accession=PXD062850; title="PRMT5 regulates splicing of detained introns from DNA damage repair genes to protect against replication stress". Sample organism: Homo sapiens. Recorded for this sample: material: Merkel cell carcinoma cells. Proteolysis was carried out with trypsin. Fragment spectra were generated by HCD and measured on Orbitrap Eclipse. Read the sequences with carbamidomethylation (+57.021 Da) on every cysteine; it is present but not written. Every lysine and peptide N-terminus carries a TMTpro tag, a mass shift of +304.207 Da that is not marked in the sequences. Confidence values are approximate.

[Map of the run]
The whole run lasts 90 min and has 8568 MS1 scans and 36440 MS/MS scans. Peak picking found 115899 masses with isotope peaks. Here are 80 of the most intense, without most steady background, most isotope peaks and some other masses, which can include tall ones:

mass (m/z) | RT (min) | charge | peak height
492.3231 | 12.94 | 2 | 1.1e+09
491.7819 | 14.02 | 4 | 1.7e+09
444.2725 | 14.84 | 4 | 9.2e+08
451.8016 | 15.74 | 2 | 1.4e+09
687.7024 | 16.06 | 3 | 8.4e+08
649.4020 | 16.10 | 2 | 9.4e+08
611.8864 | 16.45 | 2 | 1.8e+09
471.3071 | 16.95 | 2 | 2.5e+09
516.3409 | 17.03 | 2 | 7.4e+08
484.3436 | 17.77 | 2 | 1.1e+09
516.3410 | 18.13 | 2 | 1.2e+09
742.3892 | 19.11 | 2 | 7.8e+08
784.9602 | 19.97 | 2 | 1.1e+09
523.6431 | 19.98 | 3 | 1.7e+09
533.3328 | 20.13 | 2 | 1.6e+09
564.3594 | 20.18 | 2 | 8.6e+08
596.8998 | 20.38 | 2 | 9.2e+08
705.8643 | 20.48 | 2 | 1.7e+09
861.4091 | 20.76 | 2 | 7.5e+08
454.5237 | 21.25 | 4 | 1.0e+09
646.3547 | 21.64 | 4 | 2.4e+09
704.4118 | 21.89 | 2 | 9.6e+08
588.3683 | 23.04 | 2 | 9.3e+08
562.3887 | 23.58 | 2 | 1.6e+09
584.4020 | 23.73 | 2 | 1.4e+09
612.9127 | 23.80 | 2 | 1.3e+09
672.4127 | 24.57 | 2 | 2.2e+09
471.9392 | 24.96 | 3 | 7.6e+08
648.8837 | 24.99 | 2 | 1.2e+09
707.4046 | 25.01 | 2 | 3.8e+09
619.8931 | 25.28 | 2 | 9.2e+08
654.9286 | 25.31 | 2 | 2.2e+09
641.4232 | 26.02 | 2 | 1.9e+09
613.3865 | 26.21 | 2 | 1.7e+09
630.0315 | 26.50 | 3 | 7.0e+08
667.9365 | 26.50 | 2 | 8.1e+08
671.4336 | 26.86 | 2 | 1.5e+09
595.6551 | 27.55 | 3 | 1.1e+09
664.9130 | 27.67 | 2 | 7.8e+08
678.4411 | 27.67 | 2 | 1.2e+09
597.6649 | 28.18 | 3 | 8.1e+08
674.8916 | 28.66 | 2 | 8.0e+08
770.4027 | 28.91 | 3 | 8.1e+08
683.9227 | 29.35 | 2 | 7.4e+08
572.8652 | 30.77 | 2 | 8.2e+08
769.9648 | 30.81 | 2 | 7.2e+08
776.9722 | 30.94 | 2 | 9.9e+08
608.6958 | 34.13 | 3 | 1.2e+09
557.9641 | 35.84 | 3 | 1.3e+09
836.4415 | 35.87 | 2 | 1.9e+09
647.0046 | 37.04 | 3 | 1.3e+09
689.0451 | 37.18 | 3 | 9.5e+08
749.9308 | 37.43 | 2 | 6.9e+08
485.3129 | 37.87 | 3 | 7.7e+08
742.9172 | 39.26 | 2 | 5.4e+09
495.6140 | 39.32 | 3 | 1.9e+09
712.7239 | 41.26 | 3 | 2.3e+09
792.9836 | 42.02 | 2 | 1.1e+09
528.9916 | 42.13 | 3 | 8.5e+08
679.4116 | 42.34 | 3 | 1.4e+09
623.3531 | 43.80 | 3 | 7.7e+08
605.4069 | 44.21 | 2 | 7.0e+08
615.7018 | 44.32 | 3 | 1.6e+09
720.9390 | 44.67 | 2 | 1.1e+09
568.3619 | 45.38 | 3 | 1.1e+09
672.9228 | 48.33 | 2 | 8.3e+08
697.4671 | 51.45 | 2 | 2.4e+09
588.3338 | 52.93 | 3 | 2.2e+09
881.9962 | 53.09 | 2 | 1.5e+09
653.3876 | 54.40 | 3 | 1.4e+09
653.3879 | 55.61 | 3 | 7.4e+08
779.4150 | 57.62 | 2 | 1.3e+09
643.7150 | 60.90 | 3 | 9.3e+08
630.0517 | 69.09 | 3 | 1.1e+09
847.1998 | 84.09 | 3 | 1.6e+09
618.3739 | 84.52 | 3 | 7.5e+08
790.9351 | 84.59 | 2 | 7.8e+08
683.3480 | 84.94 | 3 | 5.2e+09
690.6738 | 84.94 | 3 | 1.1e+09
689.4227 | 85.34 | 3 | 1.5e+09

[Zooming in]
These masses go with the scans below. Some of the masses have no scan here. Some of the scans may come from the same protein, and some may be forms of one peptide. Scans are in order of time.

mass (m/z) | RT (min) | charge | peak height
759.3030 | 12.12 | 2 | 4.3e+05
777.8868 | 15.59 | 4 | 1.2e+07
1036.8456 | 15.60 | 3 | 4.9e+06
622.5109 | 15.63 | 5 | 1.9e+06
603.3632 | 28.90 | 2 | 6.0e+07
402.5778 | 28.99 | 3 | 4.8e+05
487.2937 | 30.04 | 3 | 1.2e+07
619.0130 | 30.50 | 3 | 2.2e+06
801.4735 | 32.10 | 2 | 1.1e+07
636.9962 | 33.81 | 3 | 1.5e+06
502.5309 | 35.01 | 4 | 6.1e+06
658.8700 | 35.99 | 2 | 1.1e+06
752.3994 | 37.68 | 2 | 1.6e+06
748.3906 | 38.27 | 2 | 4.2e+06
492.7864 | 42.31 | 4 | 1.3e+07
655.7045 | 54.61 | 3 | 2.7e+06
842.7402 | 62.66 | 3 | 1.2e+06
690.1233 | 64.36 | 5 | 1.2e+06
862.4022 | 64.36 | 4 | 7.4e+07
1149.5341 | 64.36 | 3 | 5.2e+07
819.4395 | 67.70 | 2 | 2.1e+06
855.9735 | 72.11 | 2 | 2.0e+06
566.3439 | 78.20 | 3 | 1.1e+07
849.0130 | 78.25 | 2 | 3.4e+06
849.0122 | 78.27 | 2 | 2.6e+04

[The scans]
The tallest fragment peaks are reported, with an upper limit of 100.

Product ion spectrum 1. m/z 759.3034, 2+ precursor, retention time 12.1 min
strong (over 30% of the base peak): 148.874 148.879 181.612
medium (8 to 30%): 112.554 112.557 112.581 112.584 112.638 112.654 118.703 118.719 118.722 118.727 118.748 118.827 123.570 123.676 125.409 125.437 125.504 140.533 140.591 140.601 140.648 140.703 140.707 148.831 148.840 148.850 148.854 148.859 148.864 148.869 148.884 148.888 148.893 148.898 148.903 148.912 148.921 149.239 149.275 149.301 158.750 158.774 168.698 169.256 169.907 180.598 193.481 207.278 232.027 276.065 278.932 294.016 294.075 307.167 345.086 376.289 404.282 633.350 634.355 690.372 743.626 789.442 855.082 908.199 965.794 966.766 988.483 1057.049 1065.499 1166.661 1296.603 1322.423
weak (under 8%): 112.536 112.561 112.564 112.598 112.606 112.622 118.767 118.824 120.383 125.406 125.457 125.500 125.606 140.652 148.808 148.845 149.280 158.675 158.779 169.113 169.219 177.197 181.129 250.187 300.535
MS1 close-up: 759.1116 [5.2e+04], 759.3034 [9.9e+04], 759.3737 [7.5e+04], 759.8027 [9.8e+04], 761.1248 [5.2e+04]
Candidate: VNDGVCDCCD (70%)
Protein: Glucosidase 2 subunit beta (PRKCSH, P14314), if the peptide is right
Fragment assignments: 690.372 b4, 276.065 y2-H2O, 294.075 y2, 789.442 b5, 376.289 a1, 404.282 b1, 633.350 b3

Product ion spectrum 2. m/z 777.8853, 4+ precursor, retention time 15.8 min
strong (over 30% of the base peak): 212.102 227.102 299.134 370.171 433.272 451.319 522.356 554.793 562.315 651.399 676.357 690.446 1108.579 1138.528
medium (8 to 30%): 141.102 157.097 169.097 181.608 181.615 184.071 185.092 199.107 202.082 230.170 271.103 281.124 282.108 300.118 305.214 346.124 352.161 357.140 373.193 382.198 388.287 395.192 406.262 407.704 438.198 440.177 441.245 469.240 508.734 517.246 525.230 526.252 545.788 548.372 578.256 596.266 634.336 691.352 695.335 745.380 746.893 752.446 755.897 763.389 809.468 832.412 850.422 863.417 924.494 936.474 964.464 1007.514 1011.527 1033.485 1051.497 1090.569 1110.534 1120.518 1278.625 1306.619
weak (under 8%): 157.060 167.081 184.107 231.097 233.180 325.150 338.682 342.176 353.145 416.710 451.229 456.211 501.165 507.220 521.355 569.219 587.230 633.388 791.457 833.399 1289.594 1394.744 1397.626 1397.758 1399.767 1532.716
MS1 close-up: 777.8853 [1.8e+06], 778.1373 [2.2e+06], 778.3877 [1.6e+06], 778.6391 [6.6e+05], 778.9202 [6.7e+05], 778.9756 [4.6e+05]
Candidate: QENSSNSSPAPEPNSAVPSDGTEAK (99%)
Protein: B-cell CLL/lymphoma 7 protein family member A (BCL7A, Q4VC05)
Fragment assignments: 451.319 y1, 522.356 y2, 1108.579 y8, 433.272 b1, 1138.528 b8, 676.357 b3, 370.171 internal PNSA, 212.102 internal PN, 227.102 internal PE, 299.134 internal PNS, 651.399 y3, 554.793 y8++, 562.315 b2, 1120.518 b8-H2O, 763.389 b4, 1306.619 b10, 395.192 internal PAPE, 469.240 internal PNSAV, 305.214 cleaved tag, 809.468 y5, 281.124 internal PNS-H2O, 1051.497 b7, 300.118 internal PSD, 964.464 b6, 850.422 b5, 1090.569 y8-H2O, 545.788 y8-H2O++, 199.107 internal PE-CO, 202.082 internal NS, 185.092 internal SP, 1011.527 y7, 752.446 y4, 924.494 y6, 157.097 internal SP-CO, 832.412 b5-H2O, 184.071 internal NS-H2O, 357.140 internal PSDG, 438.198 internal PEPN, 525.230 internal PEPNS, 936.474 a6, 169.097 internal PA, 282.108 internal PSD-H2O, 1110.534 a8, 1033.485 b7-H2O, 1278.625 a10, 141.102 internal PA-CO, 596.266 internal PEPNSA, 745.380 b4-H2O, 184.107 internal PN-CO, 1289.594 b10-NH3, 587.230 internal PSDGTE, 633.388 y3-H2O, 167.081 internal SP-H2O, 1532.716 b12, 791.457 y5-H2O, 833.399 b5-NH3, 231.097 internal TE

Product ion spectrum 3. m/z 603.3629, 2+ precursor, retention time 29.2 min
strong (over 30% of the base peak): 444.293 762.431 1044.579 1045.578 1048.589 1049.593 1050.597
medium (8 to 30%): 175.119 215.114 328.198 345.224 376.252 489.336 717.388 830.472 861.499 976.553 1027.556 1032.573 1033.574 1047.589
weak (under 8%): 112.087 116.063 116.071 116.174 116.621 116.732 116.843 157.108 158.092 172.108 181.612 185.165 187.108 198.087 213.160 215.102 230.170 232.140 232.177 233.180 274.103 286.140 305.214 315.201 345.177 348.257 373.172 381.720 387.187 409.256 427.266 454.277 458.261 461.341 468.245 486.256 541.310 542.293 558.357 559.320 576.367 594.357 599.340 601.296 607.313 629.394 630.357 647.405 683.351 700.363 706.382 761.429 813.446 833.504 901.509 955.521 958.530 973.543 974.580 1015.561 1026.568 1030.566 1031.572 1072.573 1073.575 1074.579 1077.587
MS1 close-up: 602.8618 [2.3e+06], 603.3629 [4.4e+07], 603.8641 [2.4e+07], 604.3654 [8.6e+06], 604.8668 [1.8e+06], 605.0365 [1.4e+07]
Candidate: ALSADVLGR (99%)
Protein: T-complex protein 1 subunit eta (CCT7, Q99832)
Fragment assignments: 444.293 y4, 762.431 b5, 175.119 y1, 376.252 b1, 861.499 b6, 489.336 b2, 830.472 y8, 215.114 y2-NH3, 717.388 y7, 328.198 y3-NH3, 345.224 y3, 158.092 y1-NH3, 576.367 b3, 232.140 y2, 559.320 y5, 274.103 internal SAD, 348.257 a1, 387.187 internal LSAD, 647.405 b4, 305.214 cleaved tag, 542.293 y5-NH3, 630.357 y6, 373.172 internal SADV, 974.580 b7, 427.266 y4-NH3, 185.165 internal VL-CO, 558.357 b3-H2O, 594.357 parent-H2O++, 286.140 internal ADV, 112.087 Imm-R-NH3, 213.160 internal VL, 833.504 a6, 461.341 a2, 700.363 y7-NH3, 813.446 y8-NH3, 541.310 y5-H2O, 215.102 internal DV, 187.108 internal DV-CO, 157.108 y1-H2O, 629.394 b4-H2O

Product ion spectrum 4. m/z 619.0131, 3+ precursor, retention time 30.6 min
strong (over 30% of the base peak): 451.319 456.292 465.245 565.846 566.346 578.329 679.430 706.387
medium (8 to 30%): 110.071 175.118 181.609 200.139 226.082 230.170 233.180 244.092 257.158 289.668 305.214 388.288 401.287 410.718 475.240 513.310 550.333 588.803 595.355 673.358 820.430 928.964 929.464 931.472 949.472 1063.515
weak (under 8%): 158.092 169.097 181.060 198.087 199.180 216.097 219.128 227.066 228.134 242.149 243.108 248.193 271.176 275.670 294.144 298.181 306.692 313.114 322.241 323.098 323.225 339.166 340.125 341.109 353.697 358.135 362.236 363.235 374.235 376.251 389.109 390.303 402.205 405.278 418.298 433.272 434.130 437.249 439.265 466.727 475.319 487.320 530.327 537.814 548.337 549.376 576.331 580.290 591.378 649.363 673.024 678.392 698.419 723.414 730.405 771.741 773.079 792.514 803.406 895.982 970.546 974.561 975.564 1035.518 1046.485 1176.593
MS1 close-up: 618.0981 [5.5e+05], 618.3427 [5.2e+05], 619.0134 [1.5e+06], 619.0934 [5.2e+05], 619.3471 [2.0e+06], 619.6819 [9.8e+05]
Candidate: CLQNENLIDK (99%)
Protein: Protein transport protein Sec16A (SEC16A, O15027)
Fragment assignments: 465.245 b1, 566.346 y2, 706.387 b3, 578.329 b2, 451.319 y1, 679.430 y3, 305.214 cleaved tag, 1063.515 b6, 244.092 internal NE, 226.082 internal NE-H2O, 820.430 b4, 949.472 b5, 550.333 a2, 200.139 internal NL-CO, 437.249 a1, 678.392 a3, 358.135 internal NEN, 792.514 y4, 1046.485 b6-NH3, 216.097 internal NE-CO, 548.337 y2-H2O, 228.134 internal NL, 243.108 internal QN, 1035.518 a6, 1176.593 b7, 242.149 internal LQ, 340.125 internal NEN-H2O, 803.406 b4-NH3

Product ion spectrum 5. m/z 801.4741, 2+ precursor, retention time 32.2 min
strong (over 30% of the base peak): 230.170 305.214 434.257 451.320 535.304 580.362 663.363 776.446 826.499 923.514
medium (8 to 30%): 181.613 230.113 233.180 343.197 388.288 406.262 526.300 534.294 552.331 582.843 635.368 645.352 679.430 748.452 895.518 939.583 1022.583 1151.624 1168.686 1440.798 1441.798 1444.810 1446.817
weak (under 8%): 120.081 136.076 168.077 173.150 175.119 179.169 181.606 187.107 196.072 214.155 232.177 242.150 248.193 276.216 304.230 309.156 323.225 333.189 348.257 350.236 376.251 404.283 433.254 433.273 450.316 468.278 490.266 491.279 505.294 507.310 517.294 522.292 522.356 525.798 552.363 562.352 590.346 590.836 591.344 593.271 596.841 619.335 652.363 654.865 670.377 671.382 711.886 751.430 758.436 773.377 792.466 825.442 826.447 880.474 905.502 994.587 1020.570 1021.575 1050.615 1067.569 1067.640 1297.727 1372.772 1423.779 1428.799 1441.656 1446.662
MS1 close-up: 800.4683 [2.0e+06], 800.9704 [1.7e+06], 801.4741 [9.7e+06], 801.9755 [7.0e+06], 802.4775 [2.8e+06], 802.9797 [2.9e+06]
Candidate: ETQIFVEK (99%)
Protein: RNA-binding protein 26 (RBM26, Q5T8P6)
Fragment assignments: 663.363 b3, 776.446 b4, 451.320 y1, 434.257 b1, 923.514 b5, 826.499 y4, 580.362 y2, 305.214 cleaved tag, 535.304 b2, 679.430 y3, 1022.583 b6, 748.452 a4, 635.368 a3, 1151.624 b7, 406.262 a1, 645.352 b3-H2O, 230.113 internal TQ, 939.583 y5, 895.518 a5, 1168.686 y7, 343.197 internal TQI, 562.352 y2-H2O, 507.310 a2, 994.587 a6, 490.266 internal TQIF, 517.294 b2-H2O, 1067.640 y6, 120.081 Imm-F, 905.502 b5-H2O, 214.155 internal QI-CO, 1050.615 y6-NH3, 242.150 internal QI, 758.436 b4-H2O, 792.466 parent-H2O++

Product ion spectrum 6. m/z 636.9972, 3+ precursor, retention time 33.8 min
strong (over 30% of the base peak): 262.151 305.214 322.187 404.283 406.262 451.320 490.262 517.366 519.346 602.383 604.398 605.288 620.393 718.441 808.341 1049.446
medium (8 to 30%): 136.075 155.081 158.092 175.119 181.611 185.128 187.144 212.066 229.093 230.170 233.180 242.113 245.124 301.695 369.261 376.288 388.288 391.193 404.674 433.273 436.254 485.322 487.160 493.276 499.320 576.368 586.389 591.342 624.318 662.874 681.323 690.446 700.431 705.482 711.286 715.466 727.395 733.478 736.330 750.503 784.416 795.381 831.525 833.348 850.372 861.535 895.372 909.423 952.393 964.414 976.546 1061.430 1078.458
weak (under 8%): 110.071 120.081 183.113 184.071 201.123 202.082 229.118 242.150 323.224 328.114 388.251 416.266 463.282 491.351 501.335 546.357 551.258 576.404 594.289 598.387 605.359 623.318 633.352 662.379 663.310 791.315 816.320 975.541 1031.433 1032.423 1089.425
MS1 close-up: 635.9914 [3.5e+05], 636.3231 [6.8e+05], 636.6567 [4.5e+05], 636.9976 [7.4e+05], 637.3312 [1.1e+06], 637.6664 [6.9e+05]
Candidate: VLSNLNNNMDVESR (99%)
Protein: Protein transport protein Sec16A (SEC16A, O15027)
Fragment assignments: 404.283 b1, 718.441 b4, 517.366 b2, 262.151 y2, 490.262 y4, 605.288 y5, 305.214 cleaved tag, 604.398 b3, 586.389 b3-H2O, 736.330 y6, 175.119 y1, 376.288 a1, 700.431 b4-H2O, 1078.458 y9, 1061.430 y9-NH3, 850.372 y7, 391.193 y3, 964.414 y8, 690.446 a4, 158.092 y1-NH3, 831.525 b5, 245.124 y2-NH3, 833.348 y7-NH3, 576.404 a3

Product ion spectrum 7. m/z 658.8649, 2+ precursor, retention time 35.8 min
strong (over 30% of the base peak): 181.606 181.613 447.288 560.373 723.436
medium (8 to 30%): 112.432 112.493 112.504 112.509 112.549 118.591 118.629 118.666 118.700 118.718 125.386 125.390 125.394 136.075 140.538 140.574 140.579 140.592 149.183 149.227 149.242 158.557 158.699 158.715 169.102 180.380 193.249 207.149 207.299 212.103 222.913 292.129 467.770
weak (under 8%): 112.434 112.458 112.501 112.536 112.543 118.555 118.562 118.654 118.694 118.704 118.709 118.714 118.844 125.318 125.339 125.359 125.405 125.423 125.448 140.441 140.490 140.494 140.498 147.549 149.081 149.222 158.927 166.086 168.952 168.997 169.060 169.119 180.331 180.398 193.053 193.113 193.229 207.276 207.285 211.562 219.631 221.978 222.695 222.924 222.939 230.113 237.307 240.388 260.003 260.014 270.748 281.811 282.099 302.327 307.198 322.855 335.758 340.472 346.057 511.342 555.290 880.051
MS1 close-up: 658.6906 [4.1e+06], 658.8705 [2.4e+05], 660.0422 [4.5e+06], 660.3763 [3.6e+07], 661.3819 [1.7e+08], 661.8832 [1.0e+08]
Candidate: no peptide assigned

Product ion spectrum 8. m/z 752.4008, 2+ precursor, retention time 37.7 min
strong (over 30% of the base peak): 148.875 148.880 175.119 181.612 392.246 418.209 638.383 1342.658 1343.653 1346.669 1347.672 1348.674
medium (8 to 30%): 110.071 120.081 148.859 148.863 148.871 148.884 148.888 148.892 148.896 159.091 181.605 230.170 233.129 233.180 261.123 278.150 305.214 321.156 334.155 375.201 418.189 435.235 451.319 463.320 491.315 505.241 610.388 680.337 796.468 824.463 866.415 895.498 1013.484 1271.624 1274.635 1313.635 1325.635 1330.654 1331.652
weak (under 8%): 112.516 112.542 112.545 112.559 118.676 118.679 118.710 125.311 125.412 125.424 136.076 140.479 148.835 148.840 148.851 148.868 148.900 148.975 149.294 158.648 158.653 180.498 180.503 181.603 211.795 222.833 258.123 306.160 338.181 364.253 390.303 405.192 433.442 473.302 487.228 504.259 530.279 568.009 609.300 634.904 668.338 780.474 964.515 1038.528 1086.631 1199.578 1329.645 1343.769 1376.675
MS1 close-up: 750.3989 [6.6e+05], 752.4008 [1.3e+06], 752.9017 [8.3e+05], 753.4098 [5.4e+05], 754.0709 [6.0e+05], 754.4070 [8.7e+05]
Candidate: SVFWASSPYR (99%)
Protein: Protein transport protein Sec16A (SEC16A, O15027)
Fragment assignments: 418.209 y3-NH3, 175.119 y1, 638.383 b3, 392.246 b1, 159.091 Imm-W, 1013.484 y8, 435.235 y3, 305.214 cleaved tag, 491.315 b2, 866.415 y7, 321.156 y2-NH3, 505.241 y4-NH3, 895.498 b5, 796.468 a4, 680.337 y6, 120.081 Imm-F, 824.463 b4, 610.388 a3, 463.320 a2, 609.300 y5, 136.076 Imm-Y, 964.515 b6-H2O, 504.259 y4-H2O, 473.302 b2-H2O, 405.192 internal FWA, 338.181 y2, 364.253 a1

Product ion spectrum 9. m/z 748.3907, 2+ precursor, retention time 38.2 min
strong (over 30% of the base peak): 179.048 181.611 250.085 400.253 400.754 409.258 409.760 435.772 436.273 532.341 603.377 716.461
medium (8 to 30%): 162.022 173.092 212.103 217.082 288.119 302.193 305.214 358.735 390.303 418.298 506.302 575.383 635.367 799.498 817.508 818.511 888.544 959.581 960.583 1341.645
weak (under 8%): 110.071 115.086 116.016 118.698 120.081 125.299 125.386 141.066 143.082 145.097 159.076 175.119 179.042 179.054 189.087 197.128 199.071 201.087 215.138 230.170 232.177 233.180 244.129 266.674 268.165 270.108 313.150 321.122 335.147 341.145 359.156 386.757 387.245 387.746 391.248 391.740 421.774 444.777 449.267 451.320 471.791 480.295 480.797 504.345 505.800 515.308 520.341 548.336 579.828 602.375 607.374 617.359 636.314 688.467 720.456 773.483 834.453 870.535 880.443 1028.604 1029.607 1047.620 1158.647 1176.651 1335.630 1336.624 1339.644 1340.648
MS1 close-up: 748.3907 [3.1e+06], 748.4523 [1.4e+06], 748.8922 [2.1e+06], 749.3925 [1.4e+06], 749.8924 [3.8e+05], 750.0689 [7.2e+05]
Candidate: INALTAASEAAC (99%)
Protein: T-complex protein 1 subunit eta (CCT7, Q99832)
Fragment assignments: 179.048 y1, 603.377 b3, 716.461 b4, 532.341 b2, 250.085 y2, 418.298 b1, 818.511 b5 isotope, 817.508 b5, 799.498 b5-H2O, 888.544 b6, 288.119 internal ASE, 305.214 cleaved tag, 390.303 a1, 575.383 a3, 959.581 b7, 870.535 b6-H2O, 688.467 a4, 270.108 internal ASE-H2O, 359.156 internal AASE, 1028.604 b8-H2O, 244.129 internal TAA, 515.308 b2-NH3, 321.122 y3, 504.345 a2

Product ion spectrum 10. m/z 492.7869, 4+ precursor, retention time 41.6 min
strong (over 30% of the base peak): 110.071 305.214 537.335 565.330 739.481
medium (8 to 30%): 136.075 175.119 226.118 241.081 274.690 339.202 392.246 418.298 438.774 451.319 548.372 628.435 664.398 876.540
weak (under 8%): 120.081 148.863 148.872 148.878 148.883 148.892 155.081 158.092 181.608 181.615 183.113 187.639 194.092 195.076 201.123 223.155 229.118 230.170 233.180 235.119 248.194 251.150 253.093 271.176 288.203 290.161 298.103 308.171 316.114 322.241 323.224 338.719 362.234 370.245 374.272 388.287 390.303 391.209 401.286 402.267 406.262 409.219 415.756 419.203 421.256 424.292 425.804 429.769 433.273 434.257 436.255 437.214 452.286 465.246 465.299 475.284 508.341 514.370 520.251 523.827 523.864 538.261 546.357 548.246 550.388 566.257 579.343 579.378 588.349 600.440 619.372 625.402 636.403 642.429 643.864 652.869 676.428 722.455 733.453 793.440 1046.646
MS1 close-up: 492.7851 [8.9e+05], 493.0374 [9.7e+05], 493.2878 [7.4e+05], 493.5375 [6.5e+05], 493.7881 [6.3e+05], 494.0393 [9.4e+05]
Candidate: PYVEEGLHPQIIIR (99%)
Protein: T-complex protein 1 subunit eta (CCT7, Q99832)
Fragment assignments: 739.481 y6, 305.214 cleaved tag, 565.330 b2, 537.335 a2, 110.071 Imm-H, 175.119 y1, 226.118 internal PQ, 876.540 y7, 339.202 internal PQI, 438.774 y7++, 664.398 b3, 136.075 Imm-Y, 401.286 y3, 452.286 internal PQII, 642.429 y5, 288.203 y2, 514.370 y4, 523.827 y9++, 370.245 y6++, 308.171 internal GLH, 722.455 y6-NH3, 636.403 a3, 652.869 y11++, 316.114 internal EEG, 271.176 y2-NH3, 643.864 y11-H2O++, 235.119 internal HP, 298.103 internal EEG-H2O, 201.123 internal VE-CO, 158.092 y1-NH3, 374.272 a1, 579.343 y10-H2O++, 1046.646 y9, 437.214 internal EGLH, 229.118 internal VE, 251.150 internal LH, 402.267 b1, 223.155 internal LH-CO, 793.440 b4, 588.349 y10++, 625.402 y5-NH3

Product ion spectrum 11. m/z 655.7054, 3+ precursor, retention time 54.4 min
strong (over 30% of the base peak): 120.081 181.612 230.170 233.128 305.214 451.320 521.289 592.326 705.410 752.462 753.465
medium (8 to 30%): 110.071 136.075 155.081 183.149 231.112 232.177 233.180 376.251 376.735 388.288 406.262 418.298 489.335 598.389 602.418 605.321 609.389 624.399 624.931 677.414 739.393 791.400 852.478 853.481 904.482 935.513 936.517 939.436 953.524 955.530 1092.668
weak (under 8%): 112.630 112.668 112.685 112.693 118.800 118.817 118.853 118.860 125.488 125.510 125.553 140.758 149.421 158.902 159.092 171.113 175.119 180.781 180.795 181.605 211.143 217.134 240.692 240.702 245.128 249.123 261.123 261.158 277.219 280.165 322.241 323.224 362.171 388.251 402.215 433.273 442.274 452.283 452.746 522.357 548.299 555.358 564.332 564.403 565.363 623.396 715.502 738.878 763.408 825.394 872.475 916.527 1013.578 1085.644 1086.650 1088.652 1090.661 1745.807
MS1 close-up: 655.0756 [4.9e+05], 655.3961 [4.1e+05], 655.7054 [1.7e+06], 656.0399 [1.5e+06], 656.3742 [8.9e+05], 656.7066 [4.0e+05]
Candidate: TDAIFTPYPGFK (99%)
Protein: MAP3K12-binding inhibitory protein 1 (MBIP, Q9NS73)
Fragment assignments: 120.081 Imm-F, 451.320 y1, 705.410 b4, 592.326 b3, 752.462 y4, 521.289 b2, 305.214 cleaved tag, 376.735 y4++, 598.389 y2, 136.075 Imm-Y, 852.478 b5, 406.262 b1, 677.414 a4, 935.513 b6-H2O, 953.524 b6, 362.171 internal TPY, 564.332 a3

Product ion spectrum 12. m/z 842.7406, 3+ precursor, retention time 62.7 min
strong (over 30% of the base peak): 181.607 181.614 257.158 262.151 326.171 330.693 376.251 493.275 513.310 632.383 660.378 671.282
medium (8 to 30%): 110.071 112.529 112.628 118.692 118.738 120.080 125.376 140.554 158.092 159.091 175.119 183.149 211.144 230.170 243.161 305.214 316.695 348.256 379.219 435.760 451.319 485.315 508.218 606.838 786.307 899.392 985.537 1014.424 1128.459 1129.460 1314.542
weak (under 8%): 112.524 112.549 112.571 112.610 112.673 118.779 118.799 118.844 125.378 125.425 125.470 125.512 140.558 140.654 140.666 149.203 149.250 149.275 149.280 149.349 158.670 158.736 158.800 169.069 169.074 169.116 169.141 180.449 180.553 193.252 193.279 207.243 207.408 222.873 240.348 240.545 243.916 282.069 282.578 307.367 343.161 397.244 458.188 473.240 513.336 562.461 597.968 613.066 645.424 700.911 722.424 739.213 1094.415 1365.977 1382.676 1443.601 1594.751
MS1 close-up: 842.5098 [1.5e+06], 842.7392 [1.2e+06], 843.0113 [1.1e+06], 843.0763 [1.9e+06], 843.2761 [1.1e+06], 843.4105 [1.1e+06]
Candidate: AHFPLDVQWNDLDYMDSR (99%)
Protein: Lysosomal alpha-glucosidase (GAA, P10253)
Fragment assignments: 513.310 b2, 262.151 y2, 493.275 b6++, 326.171 internal PLD, 660.378 b3, 376.251 b1, 330.693 b3++, 671.282 y5, 257.158 b2++, 632.383 a3, 120.080 Imm-F, 899.392 y7, 485.315 a2, 1314.542 y10, 159.091 Imm-W, 183.149 internal PL-CO, 110.071 Imm-H, 1129.460 y9 isotope, 175.119 y1, 1128.459 y9, 211.144 internal PL, 1014.424 y8, 348.256 a1, 606.838 b8++, 379.219 b4++, 158.092 y1-NH3, 435.760 b5++, 305.214 cleaved tag, 508.218 y4, 786.307 y6, 985.537 b6, 458.188 internal NDLD, 343.161 internal DVQ, 473.240 internal FPLD

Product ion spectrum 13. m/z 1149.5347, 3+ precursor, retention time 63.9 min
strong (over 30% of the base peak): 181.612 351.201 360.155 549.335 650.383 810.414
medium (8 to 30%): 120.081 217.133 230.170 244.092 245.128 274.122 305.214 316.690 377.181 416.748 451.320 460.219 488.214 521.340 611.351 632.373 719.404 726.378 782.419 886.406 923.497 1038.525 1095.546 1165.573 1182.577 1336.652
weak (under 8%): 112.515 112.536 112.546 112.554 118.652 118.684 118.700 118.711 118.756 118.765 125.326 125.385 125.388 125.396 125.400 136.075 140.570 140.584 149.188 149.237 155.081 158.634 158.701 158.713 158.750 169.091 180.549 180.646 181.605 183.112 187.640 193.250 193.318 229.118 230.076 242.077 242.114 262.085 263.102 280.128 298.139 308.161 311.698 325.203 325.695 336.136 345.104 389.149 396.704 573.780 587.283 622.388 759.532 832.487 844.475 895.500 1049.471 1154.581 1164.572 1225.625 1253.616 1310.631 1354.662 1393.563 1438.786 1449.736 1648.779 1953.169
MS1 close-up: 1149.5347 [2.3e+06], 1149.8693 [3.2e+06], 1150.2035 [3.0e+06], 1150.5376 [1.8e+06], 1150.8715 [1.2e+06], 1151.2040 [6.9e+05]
Candidate: PFTCLDGSATIPFDQVNDDYCDCK (99%)
Protein: Glucosidase 2 subunit beta (PRKCSH, P14314)
Fragment assignments: 810.414 b4, 549.335 b2, 360.155 internal PFD, 650.383 b3, 1038.525 b6, 305.214 cleaved tag, 611.351 y2, 1336.652 b10-H2O, 451.320 y1, 488.214 internal PFDQ, 782.419 a4, 632.373 b3-H2O, 923.497 b5, 521.340 a2, 1182.577 b8, 886.406 y4, 1095.546 b7, 726.378 y3, 120.081 Imm-F, 1049.471 y5, 895.500 a5, 1253.616 b9, 587.283 internal PFDQV, 1164.572 b8-H2O, 1354.662 b10, 136.075 Imm-Y, 1393.563 y8, 622.388 a3, 345.104 internal NDD, 1225.625 a9, 1449.736 b11-H2O, 1154.581 a8, 389.149 internal CLD

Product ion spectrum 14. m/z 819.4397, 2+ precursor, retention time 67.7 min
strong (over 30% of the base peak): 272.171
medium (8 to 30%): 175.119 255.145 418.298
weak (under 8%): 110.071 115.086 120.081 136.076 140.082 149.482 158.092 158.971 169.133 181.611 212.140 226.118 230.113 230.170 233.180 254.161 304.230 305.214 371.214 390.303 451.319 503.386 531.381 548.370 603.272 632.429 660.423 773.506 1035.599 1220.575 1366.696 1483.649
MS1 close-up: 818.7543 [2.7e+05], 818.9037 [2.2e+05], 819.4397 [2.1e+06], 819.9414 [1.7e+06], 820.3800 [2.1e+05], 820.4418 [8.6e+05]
Candidate: no peptide assigned

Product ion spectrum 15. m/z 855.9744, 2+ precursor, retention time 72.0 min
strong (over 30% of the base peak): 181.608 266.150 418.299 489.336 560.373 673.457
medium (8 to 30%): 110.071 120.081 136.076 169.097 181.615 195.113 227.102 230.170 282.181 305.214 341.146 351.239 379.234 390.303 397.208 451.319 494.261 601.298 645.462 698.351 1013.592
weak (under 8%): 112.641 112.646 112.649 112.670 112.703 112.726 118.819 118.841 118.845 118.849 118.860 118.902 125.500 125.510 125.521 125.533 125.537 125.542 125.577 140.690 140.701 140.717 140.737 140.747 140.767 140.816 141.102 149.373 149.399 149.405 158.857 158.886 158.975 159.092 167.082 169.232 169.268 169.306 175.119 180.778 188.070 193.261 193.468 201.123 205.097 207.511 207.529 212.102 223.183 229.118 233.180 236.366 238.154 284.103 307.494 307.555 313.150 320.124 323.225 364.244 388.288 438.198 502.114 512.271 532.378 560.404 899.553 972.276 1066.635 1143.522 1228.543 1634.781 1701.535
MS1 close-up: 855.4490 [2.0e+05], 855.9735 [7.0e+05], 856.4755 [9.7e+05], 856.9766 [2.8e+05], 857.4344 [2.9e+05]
Candidate: LAALPENPPAIDW (99%)
Protein: ATP synthase peripheral stalk subunit d, mitochondrial (ATP5PD, O75947)
Fragment assignments: 673.457 b4, 560.373 b3, 418.299 b1, 489.336 b2, 266.150 internal PPA, 698.351 y6, 341.146 internal PEN, 305.214 cleaved tag, 397.208 internal PAID, 494.261 internal PPAID, 379.234 internal PPAI, 645.462 a4, 390.303 a1, 1013.592 b7, 282.181 internal ALP, 601.298 y5, 899.553 b6, 532.378 a3, 320.124 y2, 159.092 Imm-W, 205.097 y1, 438.198 internal PENP

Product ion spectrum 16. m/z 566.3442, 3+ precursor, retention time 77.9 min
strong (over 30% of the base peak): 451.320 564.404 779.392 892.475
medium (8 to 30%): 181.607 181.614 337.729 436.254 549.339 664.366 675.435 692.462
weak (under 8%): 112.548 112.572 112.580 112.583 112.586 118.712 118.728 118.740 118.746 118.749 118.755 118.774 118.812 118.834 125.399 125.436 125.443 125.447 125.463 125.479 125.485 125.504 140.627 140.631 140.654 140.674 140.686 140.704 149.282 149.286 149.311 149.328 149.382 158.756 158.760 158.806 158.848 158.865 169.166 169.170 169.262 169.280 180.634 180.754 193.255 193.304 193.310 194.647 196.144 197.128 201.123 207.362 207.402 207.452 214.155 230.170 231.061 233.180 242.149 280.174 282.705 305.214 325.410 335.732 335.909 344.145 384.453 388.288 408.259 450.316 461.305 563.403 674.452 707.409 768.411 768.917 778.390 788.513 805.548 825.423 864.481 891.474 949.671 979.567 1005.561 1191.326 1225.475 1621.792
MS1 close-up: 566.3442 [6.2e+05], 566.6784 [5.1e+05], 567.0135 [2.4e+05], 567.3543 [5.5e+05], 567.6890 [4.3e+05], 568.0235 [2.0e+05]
Candidate: MLDDLLQLK (99%)
Protein: T-complex protein 1 subunit eta (CCT7, Q99832)
Fragment assignments: 779.392 b4, 451.320 y1, 892.475 b5, 564.404 y2, 436.254 b1, 675.435 y3-NH3, 692.462 y3, 664.366 b3, 549.339 b2, 1005.561 b6, 305.214 cleaved tag, 864.481 a5, 242.149 internal LQ, 674.452 y3-H2O, 408.259 a1, 231.061 internal DD, 214.155 internal LQ-CO, 344.145 internal LDD, 805.548 y4, 788.513 y4-NH3, 282.705 y2++

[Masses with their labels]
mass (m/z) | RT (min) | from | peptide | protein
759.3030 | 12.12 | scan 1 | VNDGVCDCCD (uncertain) | PRKCSH, if the peptide is right
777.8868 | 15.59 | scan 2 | QENSSNSSPAPEPNSAVPSDGTEAK | BCL7A
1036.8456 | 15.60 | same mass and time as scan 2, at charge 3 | QENSSNSSPAPEPNSAVPSDGTEAK | BCL7A
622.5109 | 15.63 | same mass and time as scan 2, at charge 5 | QENSSNSSPAPEPNSAVPSDGTEAK | BCL7A
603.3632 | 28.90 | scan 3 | ALSADVLGR | CCT7
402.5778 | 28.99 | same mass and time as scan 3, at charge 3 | ALSADVLGR | CCT7
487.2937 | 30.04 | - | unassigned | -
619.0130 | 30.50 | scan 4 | CLQNENLIDK | SEC16A
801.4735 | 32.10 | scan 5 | ETQIFVEK | RBM26
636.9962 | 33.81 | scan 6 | VLSNLNNNMDVESR | SEC16A
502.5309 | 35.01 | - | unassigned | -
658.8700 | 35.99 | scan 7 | unassigned | -
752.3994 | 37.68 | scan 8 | SVFWASSPYR | SEC16A
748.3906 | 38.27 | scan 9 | INALTAASEAAC | CCT7
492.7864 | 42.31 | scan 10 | PYVEEGLHPQIIIR | CCT7
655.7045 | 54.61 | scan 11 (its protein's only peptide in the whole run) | TDAIFTPYPGFK | MBIP (rests on one peptide)
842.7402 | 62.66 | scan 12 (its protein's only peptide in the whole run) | AHFPLDVQWNDLDYMDSR | GAA (rests on one peptide)
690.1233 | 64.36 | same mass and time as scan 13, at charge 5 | PFTCLDGSATIPFDQVNDDYCDCK | PRKCSH
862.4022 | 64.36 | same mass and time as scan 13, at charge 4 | PFTCLDGSATIPFDQVNDDYCDCK | PRKCSH
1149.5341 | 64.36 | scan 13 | PFTCLDGSATIPFDQVNDDYCDCK | PRKCSH
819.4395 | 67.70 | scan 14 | unassigned | -
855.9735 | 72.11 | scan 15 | LAALPENPPAIDW | ATP5PD
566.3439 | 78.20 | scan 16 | MLDDLLQLK | CCT7
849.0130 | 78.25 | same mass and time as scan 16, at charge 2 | MLDDLLQLK | CCT7
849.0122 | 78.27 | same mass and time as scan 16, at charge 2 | MLDDLLQLK | CCT7

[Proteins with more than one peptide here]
- Scans 3, 9, 10 and 16: 4 peptides of T-complex protein 1 subunit eta (CCT7, Q99832). These scans cover residues 110-123, 185-193, 336-344 and 500-511 of its 543 residues.
- Scans 4, 6 and 8: 3 peptides of Protein transport protein Sec16A (SEC16A, O15027). These scans cover residues 23-32, 1522-1531 and 1708-1721 of its 2357 residues.